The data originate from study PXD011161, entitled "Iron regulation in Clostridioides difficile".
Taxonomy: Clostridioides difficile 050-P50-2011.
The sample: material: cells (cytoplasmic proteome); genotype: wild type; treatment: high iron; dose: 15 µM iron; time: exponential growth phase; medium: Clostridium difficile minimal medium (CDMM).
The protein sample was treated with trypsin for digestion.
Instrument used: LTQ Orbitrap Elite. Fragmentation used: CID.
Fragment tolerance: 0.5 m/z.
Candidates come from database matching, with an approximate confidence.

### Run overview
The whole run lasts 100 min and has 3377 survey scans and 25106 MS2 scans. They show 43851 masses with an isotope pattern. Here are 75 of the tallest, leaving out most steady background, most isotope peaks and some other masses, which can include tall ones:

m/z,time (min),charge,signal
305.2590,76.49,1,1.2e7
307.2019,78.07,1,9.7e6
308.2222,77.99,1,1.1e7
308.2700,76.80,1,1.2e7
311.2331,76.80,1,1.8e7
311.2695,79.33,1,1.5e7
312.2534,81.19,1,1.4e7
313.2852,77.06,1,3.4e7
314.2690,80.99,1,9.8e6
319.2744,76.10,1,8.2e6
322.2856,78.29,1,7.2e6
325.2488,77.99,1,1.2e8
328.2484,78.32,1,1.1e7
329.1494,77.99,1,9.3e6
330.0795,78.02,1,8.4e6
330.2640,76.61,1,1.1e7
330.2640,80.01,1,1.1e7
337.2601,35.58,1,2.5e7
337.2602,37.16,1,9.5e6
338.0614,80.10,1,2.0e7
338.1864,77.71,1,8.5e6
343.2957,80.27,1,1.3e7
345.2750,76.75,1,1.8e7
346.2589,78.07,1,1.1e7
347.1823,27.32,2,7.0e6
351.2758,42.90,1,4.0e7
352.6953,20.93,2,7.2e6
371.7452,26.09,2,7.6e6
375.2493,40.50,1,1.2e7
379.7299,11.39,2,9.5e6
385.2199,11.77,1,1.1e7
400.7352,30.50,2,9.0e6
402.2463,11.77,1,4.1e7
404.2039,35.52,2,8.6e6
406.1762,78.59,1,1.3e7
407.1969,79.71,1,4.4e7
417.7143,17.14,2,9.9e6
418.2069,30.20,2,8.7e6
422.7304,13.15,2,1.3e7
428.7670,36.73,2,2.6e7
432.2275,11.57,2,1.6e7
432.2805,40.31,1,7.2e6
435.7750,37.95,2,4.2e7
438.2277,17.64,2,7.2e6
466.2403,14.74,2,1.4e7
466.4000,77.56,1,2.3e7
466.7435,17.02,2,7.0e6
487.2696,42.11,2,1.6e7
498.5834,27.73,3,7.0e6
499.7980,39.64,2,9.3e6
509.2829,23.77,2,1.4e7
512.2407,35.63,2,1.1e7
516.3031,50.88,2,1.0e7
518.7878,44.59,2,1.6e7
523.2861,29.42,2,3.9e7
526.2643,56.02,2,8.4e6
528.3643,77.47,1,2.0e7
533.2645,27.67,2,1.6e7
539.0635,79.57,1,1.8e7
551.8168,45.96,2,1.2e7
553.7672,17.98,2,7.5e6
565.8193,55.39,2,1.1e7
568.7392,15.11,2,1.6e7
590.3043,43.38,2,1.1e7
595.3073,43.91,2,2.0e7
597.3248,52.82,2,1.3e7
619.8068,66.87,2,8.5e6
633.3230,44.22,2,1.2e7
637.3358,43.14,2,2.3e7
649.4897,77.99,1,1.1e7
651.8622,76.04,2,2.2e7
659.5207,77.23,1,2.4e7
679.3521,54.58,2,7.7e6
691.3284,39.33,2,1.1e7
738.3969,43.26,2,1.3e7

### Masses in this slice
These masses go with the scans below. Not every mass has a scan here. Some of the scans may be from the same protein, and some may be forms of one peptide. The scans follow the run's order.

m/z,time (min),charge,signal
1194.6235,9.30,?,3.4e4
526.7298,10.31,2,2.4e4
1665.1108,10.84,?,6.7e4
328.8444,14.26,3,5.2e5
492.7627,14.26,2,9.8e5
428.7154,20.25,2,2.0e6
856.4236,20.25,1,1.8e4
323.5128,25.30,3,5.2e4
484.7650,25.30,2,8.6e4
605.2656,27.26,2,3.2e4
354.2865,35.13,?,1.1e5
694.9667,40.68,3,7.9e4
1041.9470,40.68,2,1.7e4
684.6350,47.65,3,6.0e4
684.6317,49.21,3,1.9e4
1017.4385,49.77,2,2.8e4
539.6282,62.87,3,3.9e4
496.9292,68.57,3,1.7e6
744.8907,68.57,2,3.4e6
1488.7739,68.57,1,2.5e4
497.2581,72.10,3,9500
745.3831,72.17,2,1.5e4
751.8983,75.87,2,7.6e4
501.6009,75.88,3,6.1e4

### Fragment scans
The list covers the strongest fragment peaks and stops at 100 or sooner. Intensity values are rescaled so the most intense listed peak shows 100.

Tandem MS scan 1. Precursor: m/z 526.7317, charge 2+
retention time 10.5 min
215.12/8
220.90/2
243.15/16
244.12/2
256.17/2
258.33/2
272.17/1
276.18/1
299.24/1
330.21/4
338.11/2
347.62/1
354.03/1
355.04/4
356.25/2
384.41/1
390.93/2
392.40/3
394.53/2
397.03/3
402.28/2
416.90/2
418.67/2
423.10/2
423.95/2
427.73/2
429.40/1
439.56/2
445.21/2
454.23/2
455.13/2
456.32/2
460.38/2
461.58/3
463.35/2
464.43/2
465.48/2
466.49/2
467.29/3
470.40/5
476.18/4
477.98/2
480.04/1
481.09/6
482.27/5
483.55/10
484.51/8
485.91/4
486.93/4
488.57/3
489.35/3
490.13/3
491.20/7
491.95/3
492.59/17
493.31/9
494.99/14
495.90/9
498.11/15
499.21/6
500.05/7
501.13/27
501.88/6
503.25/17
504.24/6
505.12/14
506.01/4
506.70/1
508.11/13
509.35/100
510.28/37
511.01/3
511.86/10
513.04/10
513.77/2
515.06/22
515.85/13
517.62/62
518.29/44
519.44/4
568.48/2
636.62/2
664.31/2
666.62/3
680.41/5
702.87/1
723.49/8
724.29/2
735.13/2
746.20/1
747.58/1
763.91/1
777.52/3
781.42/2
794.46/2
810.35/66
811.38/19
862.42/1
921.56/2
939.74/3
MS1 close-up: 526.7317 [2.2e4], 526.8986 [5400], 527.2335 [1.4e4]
Peak assignments:
810.35	y7
243.15	b2 +IE
330.21	b3 +S
515.06	b5 +GQ
777.52	b7 +M(+15.99)D
498.11	b5-NH3
215.12	a2
517.62	p-H2O^2+
499.21	b5-NH3 iso1
811.38	y7 iso1
Call: IESGQM(+15.99)DEK (confidence 98%)

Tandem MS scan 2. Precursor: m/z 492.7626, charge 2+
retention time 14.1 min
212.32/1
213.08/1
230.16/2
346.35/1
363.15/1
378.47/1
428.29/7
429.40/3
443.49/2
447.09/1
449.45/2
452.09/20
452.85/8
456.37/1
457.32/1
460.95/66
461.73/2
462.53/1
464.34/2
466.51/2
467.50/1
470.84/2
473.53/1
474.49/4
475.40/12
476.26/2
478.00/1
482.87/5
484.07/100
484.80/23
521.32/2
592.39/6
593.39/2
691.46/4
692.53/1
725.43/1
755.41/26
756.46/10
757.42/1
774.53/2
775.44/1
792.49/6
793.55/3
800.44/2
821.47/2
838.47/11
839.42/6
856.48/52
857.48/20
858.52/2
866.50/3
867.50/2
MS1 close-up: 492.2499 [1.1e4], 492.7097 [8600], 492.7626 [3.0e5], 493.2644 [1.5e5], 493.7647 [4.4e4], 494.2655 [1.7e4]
Peak assignments:
521.32	y4
592.39	y5 +A
755.41	y6 +Y
856.48	y7 +T
230.16	b2 +KT
464.34	b4 +YA
838.47	b7 +NM(+15.99)I
484.07	p-H2O^2+
593.39	y5 iso1
756.46	y6 iso1
857.48	y7 iso1
Call: KTYANM(+15.99)IK (confidence 99%)

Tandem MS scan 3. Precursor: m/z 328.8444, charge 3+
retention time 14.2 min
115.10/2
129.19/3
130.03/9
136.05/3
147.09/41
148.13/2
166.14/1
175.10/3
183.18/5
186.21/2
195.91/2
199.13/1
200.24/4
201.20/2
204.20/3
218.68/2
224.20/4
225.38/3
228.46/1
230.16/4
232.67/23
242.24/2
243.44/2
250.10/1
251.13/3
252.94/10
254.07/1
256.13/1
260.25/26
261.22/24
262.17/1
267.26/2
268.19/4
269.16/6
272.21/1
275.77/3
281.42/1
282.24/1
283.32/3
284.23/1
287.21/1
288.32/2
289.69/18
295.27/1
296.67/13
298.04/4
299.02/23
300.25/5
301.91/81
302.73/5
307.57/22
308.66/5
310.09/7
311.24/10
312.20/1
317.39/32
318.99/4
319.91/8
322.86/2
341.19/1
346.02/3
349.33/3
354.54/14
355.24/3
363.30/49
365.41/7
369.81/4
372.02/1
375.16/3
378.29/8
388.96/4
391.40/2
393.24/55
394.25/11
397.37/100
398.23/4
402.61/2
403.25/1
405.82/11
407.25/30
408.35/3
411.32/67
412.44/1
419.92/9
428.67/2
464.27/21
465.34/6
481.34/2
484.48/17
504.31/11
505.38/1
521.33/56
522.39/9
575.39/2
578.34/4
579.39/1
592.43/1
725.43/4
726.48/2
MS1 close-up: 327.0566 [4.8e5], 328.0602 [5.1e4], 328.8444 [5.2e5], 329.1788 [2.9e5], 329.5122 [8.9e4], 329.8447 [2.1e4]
The same neutral mass as scan 2, at another charge and at about the same time. Recurring here: scan 2's b2, b4 and y4.
Peak assignments:
147.09	y1 +K
260.25	y2 +I
407.25	y3 +M(+15.99)
521.33	y4 +N
296.67	y5^2+ +A
378.29	y6^2+ +Y
230.16	b2 +KT
393.24	b3 +Y
464.27	b4 +A
232.67	b4^2+
578.34	b5 +N
289.69	b5^2+
725.43	b6 +M(+15.99)
363.30	b6^2+
242.24	y2-H2O
504.31	y4-NH3
419.92	b7^2+ or y7-H2O^2+
136.05	Y immonium
394.25	b3 iso1
408.35	y3 iso1
465.34	b4 iso1
505.38	y4-NH3 iso1
522.39	y4 iso1
579.39	b5 iso1
726.48	b6 iso1
Call: KTYANM(+15.99)IK (confidence 99%)

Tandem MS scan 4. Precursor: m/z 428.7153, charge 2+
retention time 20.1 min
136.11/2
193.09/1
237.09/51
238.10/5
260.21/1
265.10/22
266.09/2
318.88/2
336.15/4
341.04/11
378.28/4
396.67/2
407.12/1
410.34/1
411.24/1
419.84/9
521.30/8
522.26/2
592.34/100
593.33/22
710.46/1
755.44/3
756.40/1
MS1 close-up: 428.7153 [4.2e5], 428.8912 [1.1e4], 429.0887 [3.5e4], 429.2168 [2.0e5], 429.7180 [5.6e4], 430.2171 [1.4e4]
Relative to scan 2, the neutral mass is about 128.09 Da lighter. Shared peaks include scan 2's y4, y5 and y6. Shifted by that mass: scan 2's b4 to 336.15 (b3 here).
Peak assignments:
260.21	y2 +IK
521.30	y4 +NM(+15.99)
592.34	y5 +A
755.44	y6 +Y
378.28	y6^2+
265.10	b2 +TY
336.15	b3 +A
237.09	a2
419.84	p-H2O^2+
136.11	Y immonium
522.26	y4 iso1
593.33	y5 iso1
756.40	y6 iso1
Call: TYANM(+15.99)IK (confidence 99%)

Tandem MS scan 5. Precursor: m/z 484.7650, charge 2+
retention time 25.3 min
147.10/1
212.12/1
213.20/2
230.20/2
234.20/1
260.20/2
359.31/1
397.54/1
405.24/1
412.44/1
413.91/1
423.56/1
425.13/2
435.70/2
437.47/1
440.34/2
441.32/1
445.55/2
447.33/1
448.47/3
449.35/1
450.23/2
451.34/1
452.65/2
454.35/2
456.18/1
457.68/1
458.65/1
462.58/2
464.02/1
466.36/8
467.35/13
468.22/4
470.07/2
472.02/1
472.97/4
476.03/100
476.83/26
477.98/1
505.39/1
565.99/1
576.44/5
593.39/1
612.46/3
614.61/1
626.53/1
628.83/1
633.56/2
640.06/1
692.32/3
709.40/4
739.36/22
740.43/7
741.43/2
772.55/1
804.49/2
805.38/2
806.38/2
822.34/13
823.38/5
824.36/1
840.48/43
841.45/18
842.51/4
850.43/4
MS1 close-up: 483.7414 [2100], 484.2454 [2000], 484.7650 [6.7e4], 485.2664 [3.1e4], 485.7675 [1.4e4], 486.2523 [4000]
Against scan 2, the neutral mass is about 16.00 Da lighter. Shared peaks include that scan's b2. Shifted by that mass: scan 2's b7 to 822.34, y5 to 576.44, y6 to 739.36, y7 to 840.48.
Peak assignments:
260.20	y2 +IK
576.44	y5 +ANM
739.36	y6 +Y
840.48	y7 +T
230.20	b2 +KT
709.40	b6
822.34	b7 +I
692.32	b6-NH3
805.38	b7-NH3
476.03	p-H2O^2+
740.43	y6 iso1
841.45	y7 iso1
Call: KTYANMIK (confidence 99%)

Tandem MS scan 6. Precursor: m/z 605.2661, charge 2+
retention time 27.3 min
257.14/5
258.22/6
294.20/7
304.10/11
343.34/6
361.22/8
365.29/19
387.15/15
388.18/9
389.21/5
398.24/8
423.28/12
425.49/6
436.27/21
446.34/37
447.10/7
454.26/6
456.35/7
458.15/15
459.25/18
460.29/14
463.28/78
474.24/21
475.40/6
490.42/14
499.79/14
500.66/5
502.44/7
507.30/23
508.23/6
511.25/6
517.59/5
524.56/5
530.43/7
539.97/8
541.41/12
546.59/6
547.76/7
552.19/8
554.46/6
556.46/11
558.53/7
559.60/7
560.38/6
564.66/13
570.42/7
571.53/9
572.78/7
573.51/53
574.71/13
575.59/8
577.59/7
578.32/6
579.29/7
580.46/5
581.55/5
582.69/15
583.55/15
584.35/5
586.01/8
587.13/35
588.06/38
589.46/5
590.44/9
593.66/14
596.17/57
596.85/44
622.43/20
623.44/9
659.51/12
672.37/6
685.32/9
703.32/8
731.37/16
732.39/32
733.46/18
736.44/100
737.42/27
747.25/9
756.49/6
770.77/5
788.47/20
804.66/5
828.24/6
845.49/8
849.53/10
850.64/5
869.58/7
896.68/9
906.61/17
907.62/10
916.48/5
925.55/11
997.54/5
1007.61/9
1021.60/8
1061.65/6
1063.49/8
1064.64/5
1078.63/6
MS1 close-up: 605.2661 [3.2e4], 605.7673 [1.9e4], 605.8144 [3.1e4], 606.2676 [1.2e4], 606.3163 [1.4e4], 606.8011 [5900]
Peak assignments:
294.20	y2 +M(+15.99)K
365.29	y3 +A
436.27	y4 +A
507.30	y5 +A
622.43	y6 +D
736.44	y7 +N
849.53	y8 +I
906.61	y9 +G
1021.60	y10 +D
1078.63	y11 +G
304.10	b3 +MGD
361.22	b4 +G
474.24	b5 +I
703.32	b7 +ND
845.49	b9 +AA
916.48	b10 +A
1063.49	b11 +M(+15.99)
456.35	b5-H2O
685.32	b7-H2O
446.34	a5
596.17	p-H2O^2+
475.40	b5 iso1
508.23	y5 iso1
623.44	y6 iso1
737.42	y7 iso1
850.64	y8 iso1
907.62	y9 iso1
1064.64	b11 iso1
Call: MGDGINDAAAM(+15.99)K (confidence 99%)

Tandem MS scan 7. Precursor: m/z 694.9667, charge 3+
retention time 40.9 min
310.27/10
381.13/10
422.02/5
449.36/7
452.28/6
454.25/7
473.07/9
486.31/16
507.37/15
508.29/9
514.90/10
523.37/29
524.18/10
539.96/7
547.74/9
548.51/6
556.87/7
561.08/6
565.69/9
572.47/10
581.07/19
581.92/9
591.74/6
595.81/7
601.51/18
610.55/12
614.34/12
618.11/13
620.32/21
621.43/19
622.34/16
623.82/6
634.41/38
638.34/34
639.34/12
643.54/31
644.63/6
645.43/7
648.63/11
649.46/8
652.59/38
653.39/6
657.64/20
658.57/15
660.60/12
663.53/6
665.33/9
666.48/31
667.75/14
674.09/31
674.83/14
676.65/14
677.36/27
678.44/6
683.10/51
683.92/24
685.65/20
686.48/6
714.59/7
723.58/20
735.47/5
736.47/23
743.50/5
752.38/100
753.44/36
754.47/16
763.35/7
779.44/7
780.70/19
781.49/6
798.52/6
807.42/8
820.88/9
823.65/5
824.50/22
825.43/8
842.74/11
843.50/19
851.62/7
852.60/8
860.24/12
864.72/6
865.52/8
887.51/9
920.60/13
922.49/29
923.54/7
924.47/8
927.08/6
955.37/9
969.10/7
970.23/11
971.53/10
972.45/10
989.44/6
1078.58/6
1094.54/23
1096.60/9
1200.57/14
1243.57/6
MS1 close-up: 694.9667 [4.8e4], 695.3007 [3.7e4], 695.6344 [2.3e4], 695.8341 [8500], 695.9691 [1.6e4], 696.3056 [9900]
Peak assignments:
310.27	y2 +M(+31.99)K
381.13	y3 +A
452.28	y4 +A
523.37	y5 +A
752.38	y7 +ND
865.52	y8 +I
922.49	y9 +G
1094.54	y11 +GD
547.74	y11^2+
823.65	y16^2+
920.60	y18^2+ +GH
989.44	b9
666.48	b13^2+
887.51	b18^2+
677.36	b7-H2O
972.45	b9-NH3
514.90	b10-H2O^2+
572.47	b11-H2O^2+
1200.57	b12-H2O
807.42	b16-H2O^2+
620.32	b6-H2O or y6-H2O
638.34	y6 or b6
723.58	y14^2+ or b14^2+
524.18	y5 iso1
678.44	b7-H2O iso1
753.44	y7 iso1
923.54	y9 iso1
Call: ENGHTVGFM(+15.99)GDGINDAAAM(+31.99)K (confidence 90%)

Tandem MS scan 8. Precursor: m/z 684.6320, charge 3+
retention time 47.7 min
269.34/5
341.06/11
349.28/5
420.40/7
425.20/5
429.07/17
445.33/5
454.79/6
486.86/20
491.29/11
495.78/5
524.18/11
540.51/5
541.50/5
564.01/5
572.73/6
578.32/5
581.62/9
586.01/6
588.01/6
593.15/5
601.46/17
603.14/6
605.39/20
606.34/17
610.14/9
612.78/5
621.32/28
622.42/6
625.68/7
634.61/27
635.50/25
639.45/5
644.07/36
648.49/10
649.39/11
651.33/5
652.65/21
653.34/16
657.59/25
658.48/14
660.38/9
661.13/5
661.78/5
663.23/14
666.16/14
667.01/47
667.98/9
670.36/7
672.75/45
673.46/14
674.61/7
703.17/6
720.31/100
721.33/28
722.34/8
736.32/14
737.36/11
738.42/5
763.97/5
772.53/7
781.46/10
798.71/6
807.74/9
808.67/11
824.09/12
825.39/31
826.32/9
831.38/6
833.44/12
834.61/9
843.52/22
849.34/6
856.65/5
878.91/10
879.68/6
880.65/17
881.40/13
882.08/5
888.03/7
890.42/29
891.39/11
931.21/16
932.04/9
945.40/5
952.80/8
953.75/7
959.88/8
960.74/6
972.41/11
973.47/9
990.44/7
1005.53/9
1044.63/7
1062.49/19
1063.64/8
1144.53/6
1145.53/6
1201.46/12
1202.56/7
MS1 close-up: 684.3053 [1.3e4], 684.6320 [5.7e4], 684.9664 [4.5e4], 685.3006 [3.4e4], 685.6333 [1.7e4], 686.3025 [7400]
Peak assignments:
349.28	y3 +AMK
491.29	y5 +AA
606.34	y6 +D
720.31	y7 +N
833.44	y8 +I
890.42	y9 +G
1005.53	y10 +D
1062.49	y11 +G
605.39	y12^2+ +M(+15.99)
990.44	b9
495.78	b9^2+
524.18	b10^2+ +G
610.14	b12^2+ +DG
667.01	b13^2+ +I
781.46	b15^2+ +ND
888.03	b18^2+ +AAA
621.32	b6-H2O
825.39	b8-H2O
972.41	b9-H2O
1201.46	b12-H2O
601.46	b12-H2O^2+
878.91	b18-H2O^2+
843.52	b17-H2O^2+ or b8
622.42	b6-H2O iso1
721.33	y7 iso1
891.39	y9 iso1
1063.64	y11 iso1
1202.56	b12-H2O iso1
Call: EN(+0.98)GHTVGFM(+15.99)GDGINDAAAMK (confidence 90%)

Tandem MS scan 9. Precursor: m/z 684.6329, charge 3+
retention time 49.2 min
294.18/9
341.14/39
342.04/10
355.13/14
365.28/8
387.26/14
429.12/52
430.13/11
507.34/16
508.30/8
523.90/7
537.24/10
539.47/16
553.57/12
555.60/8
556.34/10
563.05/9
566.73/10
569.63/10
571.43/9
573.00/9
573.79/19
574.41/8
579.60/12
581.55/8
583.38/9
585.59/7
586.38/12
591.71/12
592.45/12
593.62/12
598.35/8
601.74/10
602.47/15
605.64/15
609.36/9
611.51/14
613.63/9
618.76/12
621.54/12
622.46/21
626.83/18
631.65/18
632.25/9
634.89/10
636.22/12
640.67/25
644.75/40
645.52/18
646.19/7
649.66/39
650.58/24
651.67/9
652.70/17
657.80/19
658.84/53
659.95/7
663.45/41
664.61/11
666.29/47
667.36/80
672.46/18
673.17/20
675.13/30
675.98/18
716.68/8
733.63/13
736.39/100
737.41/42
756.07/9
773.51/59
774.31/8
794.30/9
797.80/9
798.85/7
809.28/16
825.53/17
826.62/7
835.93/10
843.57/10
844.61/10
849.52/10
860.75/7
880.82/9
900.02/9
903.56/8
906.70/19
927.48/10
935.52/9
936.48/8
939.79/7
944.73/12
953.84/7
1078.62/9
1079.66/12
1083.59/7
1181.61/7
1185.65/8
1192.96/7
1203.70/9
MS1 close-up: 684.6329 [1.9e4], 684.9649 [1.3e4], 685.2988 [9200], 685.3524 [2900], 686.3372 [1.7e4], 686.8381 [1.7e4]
Against scan 6, the neutral mass is about 842.36 Da heavier. The peaks in common include scan 6's y2, y3, y5, y6, y7, y8, y9 and y11. Shifted by that mass: that scan's b4 to 1203.70 (b12 here).
Peak assignments:
294.18	y2 +M(+15.99)K
365.28	y3 +A
507.34	y5 +AA
622.46	y6 +D
736.39	y7 +N
849.52	y8 +I
906.70	y9 +G
1078.62	y11 +GD
605.64	y12^2+ +M
843.57	b8
573.79	b11^2+ +MGD
1203.70	b12 +G
602.47	b12^2+
658.84	b13^2+ +I
773.51	b15^2+ +ND
809.28	b16^2+ +A
1185.65	b12-H2O
737.41	y7 iso1
Call: EN(+0.98)GHTVGFMGDGINDAAAM(+15.99)K (confidence 85%)

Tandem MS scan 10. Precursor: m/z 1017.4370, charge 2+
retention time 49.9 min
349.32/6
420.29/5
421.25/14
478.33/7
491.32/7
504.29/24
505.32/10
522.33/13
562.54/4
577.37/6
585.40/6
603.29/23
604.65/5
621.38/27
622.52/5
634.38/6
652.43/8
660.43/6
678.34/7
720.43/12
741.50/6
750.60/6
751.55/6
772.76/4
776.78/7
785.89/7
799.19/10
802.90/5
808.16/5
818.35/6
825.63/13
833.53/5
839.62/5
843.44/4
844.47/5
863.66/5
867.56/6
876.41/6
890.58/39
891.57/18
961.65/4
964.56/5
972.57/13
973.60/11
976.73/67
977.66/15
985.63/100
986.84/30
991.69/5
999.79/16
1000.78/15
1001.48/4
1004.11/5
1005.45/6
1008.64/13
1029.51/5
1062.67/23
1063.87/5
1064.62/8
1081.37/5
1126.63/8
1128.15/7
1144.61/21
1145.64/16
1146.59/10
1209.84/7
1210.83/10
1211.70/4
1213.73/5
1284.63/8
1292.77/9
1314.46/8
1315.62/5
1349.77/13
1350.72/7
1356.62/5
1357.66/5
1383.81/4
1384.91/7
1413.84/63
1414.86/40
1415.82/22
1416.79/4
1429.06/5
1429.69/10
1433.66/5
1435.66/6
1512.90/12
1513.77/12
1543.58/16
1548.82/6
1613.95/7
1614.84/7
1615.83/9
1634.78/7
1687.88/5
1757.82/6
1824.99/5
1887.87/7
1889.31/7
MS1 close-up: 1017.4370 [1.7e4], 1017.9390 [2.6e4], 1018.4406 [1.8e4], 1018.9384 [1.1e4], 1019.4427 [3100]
Relative to scan 8, this peptide measures about 18.01 Da lighter. The peaks in common include scan 8's y3, y5, y7, y8, y9 and y11. Moved by the same mass: that scan's b9 to 972.57.
Peak assignments:
349.32	y3 +AMK
420.29	y4 +A
491.32	y5 +A
720.43	y7 +ND
833.53	y8 +I
890.58	y9 +G
1062.67	y11 +GD
1413.84	y14 +GFM(+15.99)
1512.90	y15 +V
1613.95	y16 +T
421.25	b4
522.33	b5 +T
621.38	b6 +V
678.34	b7 +G
825.63	b8 +F
972.57	b9 +M(+15.99)
1029.51	b10 +G
1144.61	b11 +D
1614.84	b16
504.29	b5-H2O
603.29	b6-H2O
660.43	b7-H2O
1126.63	b11-H2O
1008.64	p-H2O^2+
622.52	b6 iso1
891.57	y9 iso1
1063.87	y11 iso1
1145.64	b11 iso1
1414.86	y14 iso1
1513.77	y15 iso1
Call: EN(-17.03)GHTVGFM(+15.99)GDGINDAAAMK (confidence 65%)

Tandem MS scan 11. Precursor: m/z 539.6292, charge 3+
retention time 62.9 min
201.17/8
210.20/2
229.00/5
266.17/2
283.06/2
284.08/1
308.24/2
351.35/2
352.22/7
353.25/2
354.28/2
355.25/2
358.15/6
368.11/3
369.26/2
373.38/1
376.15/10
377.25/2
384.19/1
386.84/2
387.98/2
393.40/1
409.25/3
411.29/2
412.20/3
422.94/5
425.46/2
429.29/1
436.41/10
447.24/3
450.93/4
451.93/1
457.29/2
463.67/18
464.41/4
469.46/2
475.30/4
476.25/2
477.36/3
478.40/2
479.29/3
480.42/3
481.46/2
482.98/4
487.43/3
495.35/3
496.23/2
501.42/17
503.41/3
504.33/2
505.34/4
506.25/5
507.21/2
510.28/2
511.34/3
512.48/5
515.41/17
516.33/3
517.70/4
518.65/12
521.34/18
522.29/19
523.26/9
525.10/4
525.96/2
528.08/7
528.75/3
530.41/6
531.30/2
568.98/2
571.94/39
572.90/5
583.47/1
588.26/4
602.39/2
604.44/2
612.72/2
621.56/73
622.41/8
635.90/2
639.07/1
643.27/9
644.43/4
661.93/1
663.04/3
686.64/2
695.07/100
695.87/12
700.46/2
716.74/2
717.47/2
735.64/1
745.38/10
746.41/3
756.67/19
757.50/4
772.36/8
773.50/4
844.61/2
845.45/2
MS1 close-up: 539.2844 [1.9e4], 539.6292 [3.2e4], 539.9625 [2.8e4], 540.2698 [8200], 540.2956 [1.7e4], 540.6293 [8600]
Peak assignments:
772.36	y7
515.41	y9^2+ +EQ
571.94	y10^2+ +L
621.56	y11^2+ +V
695.07	y12^2+ +M(+15.99)
463.67	y12^3+
501.42	y13^3+ +L
376.15	b3 +DLM(+15.99)
475.30	b4 +V
588.26	b5 +L
717.47	b6 +E
201.17	a2
377.25	b3 iso1
476.25	b4 iso1
773.50	y7 iso1
Call: DLM(+15.99)VLEQGIIEGRK (confidence 99%)

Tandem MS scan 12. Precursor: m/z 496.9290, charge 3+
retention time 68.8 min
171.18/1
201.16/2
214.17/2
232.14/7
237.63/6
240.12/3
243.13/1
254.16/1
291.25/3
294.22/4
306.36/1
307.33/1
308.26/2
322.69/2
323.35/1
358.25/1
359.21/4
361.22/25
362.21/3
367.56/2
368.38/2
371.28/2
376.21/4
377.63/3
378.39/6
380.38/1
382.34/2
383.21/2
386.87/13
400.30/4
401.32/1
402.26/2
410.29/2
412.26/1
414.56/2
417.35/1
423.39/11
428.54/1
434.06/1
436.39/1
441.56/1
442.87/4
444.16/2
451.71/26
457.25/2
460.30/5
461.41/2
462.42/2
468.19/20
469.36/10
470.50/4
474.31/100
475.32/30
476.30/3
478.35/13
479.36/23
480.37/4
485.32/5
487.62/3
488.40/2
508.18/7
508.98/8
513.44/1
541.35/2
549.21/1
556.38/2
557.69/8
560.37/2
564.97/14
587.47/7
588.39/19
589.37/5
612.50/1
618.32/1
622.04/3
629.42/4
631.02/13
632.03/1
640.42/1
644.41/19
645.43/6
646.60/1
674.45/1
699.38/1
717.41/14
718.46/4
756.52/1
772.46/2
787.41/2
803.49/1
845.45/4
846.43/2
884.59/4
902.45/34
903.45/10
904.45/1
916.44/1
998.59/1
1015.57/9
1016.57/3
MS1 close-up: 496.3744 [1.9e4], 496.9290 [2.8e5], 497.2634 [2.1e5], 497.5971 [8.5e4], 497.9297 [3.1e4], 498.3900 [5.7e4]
Compared with scan 11, the neutral mass is about 128.10 Da lighter. The peaks in common include that scan's b3, b5 and b6. Shifted by that mass, divided by the ion's charge: that scan's y7 to 644.41 (y6 here), y12^2+ to 631.02 (y11^2+ here).
Peak assignments:
232.14	y2 +GR
361.22	y3 +E
474.31	y4 +I
237.63	y4^2+
587.47	y5 +I
294.22	y5^2+
644.41	y6 +G
322.69	y6^2+
386.87	y7^2+ +Q
631.02	y11^2+
376.21	b3 +DLM(+15.99)
588.39	b5 +VL
717.41	b6 +E
845.45	b7 +Q
423.39	b7^2+
902.45	b8 +G
1015.57	b9 +I
564.97	b10^2+ +I
629.42	b11^2+ +E
201.16	a2
560.37	a5
451.71	b8^2+ or y8^2+
362.21	y3 iso1
589.37	b5 iso1
645.43	y6 iso1
718.46	b6 iso1
846.43	b7 iso1
903.45	b8 iso1
1016.57	b9 iso1
Call: DLM(+15.99)VLEQGIIEGR (confidence 99%)

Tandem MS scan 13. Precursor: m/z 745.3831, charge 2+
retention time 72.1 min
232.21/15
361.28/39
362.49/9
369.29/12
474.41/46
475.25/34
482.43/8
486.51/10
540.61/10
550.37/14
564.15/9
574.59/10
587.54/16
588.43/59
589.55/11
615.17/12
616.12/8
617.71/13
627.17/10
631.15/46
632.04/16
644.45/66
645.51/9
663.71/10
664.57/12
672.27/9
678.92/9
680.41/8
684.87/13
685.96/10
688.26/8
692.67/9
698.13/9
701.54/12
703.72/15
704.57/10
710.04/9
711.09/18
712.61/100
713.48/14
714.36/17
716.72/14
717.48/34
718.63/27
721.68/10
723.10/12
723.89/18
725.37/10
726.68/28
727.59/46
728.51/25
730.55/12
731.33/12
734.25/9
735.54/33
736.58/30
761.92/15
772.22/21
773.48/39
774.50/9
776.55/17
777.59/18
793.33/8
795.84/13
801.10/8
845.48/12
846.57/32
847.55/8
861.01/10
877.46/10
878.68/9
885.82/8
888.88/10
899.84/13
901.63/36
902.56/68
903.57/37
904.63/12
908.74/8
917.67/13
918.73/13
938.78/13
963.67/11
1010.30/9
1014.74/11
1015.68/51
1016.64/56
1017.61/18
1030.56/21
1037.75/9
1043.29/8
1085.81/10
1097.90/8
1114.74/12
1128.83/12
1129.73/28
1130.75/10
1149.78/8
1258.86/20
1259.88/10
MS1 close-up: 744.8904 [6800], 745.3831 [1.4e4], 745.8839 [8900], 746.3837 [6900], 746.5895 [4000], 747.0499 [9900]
Against scan 12, this peptide measures about 0.99 Da heavier. Shared peaks include scan 12's b5, b6, y2, y3, y4, y5 and y6.
Peak assignments:
232.21	y2 +GR
361.28	y3 +E
474.41	y4 +I
587.54	y5 +I
644.45	y6 +G
773.48	y7 +Q(+0.98)
902.56	y8 +E
1015.68	y9 +L
1114.74	y10 +V
588.43	b5
717.48	b6 +E
846.57	b7 +Q(+0.98)
1016.64	b9 +GI
1129.73	b10 +I
589.55	b5 iso1
645.51	y6 iso1
774.50	y7 iso1
847.55	b7 iso1
1017.61	b9 iso1
1130.75	b10 iso1
Call: DLM(+15.99)VLEQ(+0.98)GIIEGR (confidence 98%)

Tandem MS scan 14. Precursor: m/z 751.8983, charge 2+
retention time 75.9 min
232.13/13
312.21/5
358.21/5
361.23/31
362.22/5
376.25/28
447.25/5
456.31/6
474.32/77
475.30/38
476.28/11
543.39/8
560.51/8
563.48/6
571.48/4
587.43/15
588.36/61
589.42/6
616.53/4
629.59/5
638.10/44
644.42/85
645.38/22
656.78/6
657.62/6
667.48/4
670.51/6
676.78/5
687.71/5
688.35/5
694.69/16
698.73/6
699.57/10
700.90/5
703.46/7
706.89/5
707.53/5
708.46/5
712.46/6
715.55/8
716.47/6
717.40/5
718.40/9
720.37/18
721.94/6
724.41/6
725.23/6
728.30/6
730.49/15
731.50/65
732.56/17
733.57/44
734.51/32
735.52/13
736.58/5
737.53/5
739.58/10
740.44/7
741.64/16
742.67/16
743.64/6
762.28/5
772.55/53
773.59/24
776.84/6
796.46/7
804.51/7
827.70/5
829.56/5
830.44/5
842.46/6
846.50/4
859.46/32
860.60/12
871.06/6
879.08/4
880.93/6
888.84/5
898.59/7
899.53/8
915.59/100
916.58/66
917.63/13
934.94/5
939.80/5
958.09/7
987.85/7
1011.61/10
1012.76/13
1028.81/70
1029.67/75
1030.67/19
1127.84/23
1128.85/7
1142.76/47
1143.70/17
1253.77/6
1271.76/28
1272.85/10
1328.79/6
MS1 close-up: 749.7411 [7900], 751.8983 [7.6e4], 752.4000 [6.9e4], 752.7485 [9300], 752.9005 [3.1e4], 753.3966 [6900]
Against scan 12, this peptide measures about 14.02 Da heavier. Recurring here: scan 12's b3, b5, y2, y3, y4, y5 and y6. Shifted by that mass, divided by the ion's charge: scan 12's b6 to 731.50, b7 to 859.46, b9 to 1029.67, y11^2+ to 638.10.
Peak assignments:
232.13	y2 +GR
361.23	y3 +E
474.32	y4 +I
587.43	y5 +I
644.42	y6 +G
772.55	y7 +Q
915.59	y8 +E(+14.02)
1028.81	y9 +L
1127.84	y10 +V
638.10	y11^2+ +M(+15.99)
694.69	y12^2+ +L
376.25	b3 +DLM(+15.99)
588.36	b5 +VL
731.50	b6 +E(+14.02)
859.46	b7 +Q
1029.67	b9 +GI
1142.76	b10 +I
1271.76	b11 +E
1328.79	b12 +G
456.31	y4-H2O
358.21	b3-H2O
842.46	b7-NH3
899.53	b8-NH3
1253.77	b11-H2O
447.25	a4
703.46	a6
1011.61	b9-H2O or y9-NH3
362.22	y3 iso1
589.42	b5 iso1
645.38	y6 iso1
732.56	b6 iso1
773.59	y7 iso1
860.60	b7 iso1
1030.67	b9 iso1
1128.85	y10 iso1
1143.70	b10 iso1
1272.85	b11 iso1
Call: DLM(+15.99)VLE(+14.02)QGIIEGR (confidence 90%)

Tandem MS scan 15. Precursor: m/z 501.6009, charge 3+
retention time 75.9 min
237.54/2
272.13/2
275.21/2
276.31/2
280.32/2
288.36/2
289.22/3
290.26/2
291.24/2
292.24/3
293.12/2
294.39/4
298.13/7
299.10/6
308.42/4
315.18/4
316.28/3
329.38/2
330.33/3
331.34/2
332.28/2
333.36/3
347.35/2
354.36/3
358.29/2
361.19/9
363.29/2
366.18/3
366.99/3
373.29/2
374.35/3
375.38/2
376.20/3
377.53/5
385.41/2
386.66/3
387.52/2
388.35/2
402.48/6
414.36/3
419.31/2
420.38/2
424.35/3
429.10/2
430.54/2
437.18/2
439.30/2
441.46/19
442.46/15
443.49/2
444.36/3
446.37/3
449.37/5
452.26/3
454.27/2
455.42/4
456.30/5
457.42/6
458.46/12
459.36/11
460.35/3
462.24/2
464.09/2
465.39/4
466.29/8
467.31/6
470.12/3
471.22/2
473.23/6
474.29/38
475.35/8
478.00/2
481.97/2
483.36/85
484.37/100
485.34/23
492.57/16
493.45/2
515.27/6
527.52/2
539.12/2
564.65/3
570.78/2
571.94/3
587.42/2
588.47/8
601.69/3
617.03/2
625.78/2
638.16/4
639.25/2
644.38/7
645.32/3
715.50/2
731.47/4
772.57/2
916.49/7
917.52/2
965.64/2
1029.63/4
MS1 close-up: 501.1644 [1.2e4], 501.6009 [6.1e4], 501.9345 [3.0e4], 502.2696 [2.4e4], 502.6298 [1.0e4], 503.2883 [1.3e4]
Same neutral mass as scan 14, in a different charge state and at about the same time. The peaks in common include scan 14's b3, b6, b9, y3, y4, y5 and y6.
Peak assignments:
361.19	y3 +EGR
474.29	y4 +I
587.42	y5 +I
644.38	y6 +G
458.46	y8^2+ +E(+14.02)Q
376.20	b3 +DLM(+15.99)
731.47	b6 +VLE(+14.02)
916.49	b8 +QG
1029.63	b9 +I
456.30	y4-H2O
645.32	y6 iso1
917.52	b8 iso1
Call: DLM(+15.99)VLE(+14.02)QGIIEGR (confidence 90%)

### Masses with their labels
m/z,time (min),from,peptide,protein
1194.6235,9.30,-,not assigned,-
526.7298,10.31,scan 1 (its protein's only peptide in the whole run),IESGQM(+15.99)DEK,Membrane protein (A0AAX3GUS0) (rests on one peptide)
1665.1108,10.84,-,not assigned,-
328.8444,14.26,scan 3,KTYANM(+15.99)IK,mgtA
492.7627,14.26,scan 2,KTYANM(+15.99)IK,mgtA
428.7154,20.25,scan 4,TYANM(+15.99)IK,mgtA
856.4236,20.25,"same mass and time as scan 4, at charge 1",TYANM(+15.99)IK,mgtA
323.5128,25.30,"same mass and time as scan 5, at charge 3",KTYANMIK,mgtA
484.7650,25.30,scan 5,KTYANMIK,mgtA
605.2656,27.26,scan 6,MGDGINDAAAM(+15.99)K,mgtA
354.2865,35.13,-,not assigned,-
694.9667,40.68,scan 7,ENGHTVGFM(+15.99)GDGINDAAAM(+31.99)K,mgtA
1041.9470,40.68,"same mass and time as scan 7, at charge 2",ENGHTVGFM(+15.99)GDGINDAAAM(+31.99)K,mgtA
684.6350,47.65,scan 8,EN(+0.98)GHTVGFM(+15.99)GDGINDAAAMK,mgtA
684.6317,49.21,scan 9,EN(+0.98)GHTVGFMGDGINDAAAM(+15.99)K,mgtA
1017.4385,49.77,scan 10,EN(-17.03)GHTVGFM(+15.99)GDGINDAAAMK (uncertain),"mgtA, if the peptide is right"
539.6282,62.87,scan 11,DLM(+15.99)VLEQGIIEGRK,mgtA
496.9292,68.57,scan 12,DLM(+15.99)VLEQGIIEGR,mgtA
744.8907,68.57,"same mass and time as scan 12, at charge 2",DLM(+15.99)VLEQGIIEGR,mgtA
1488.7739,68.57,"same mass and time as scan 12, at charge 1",DLM(+15.99)VLEQGIIEGR,mgtA
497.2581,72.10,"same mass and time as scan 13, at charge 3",DLM(+15.99)VLEQ(+0.98)GIIEGR,mgtA
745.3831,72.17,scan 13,DLM(+15.99)VLEQ(+0.98)GIIEGR,mgtA
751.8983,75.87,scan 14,DLM(+15.99)VLE(+14.02)QGIIEGR,mgtA
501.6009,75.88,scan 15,DLM(+15.99)VLE(+14.02)QGIIEGR,mgtA

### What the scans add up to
- Scans 2, 3, 4, 5, 6, 7, 8, 9, 11, 12, 13, 14 and 15: 6 peptides of Magnesium-transporting ATPase, P-type 1 (mgtA, Q180M0). These scans cover residues 630-649 and 676-696 of its 921 residues. Scan 10 may belong here too.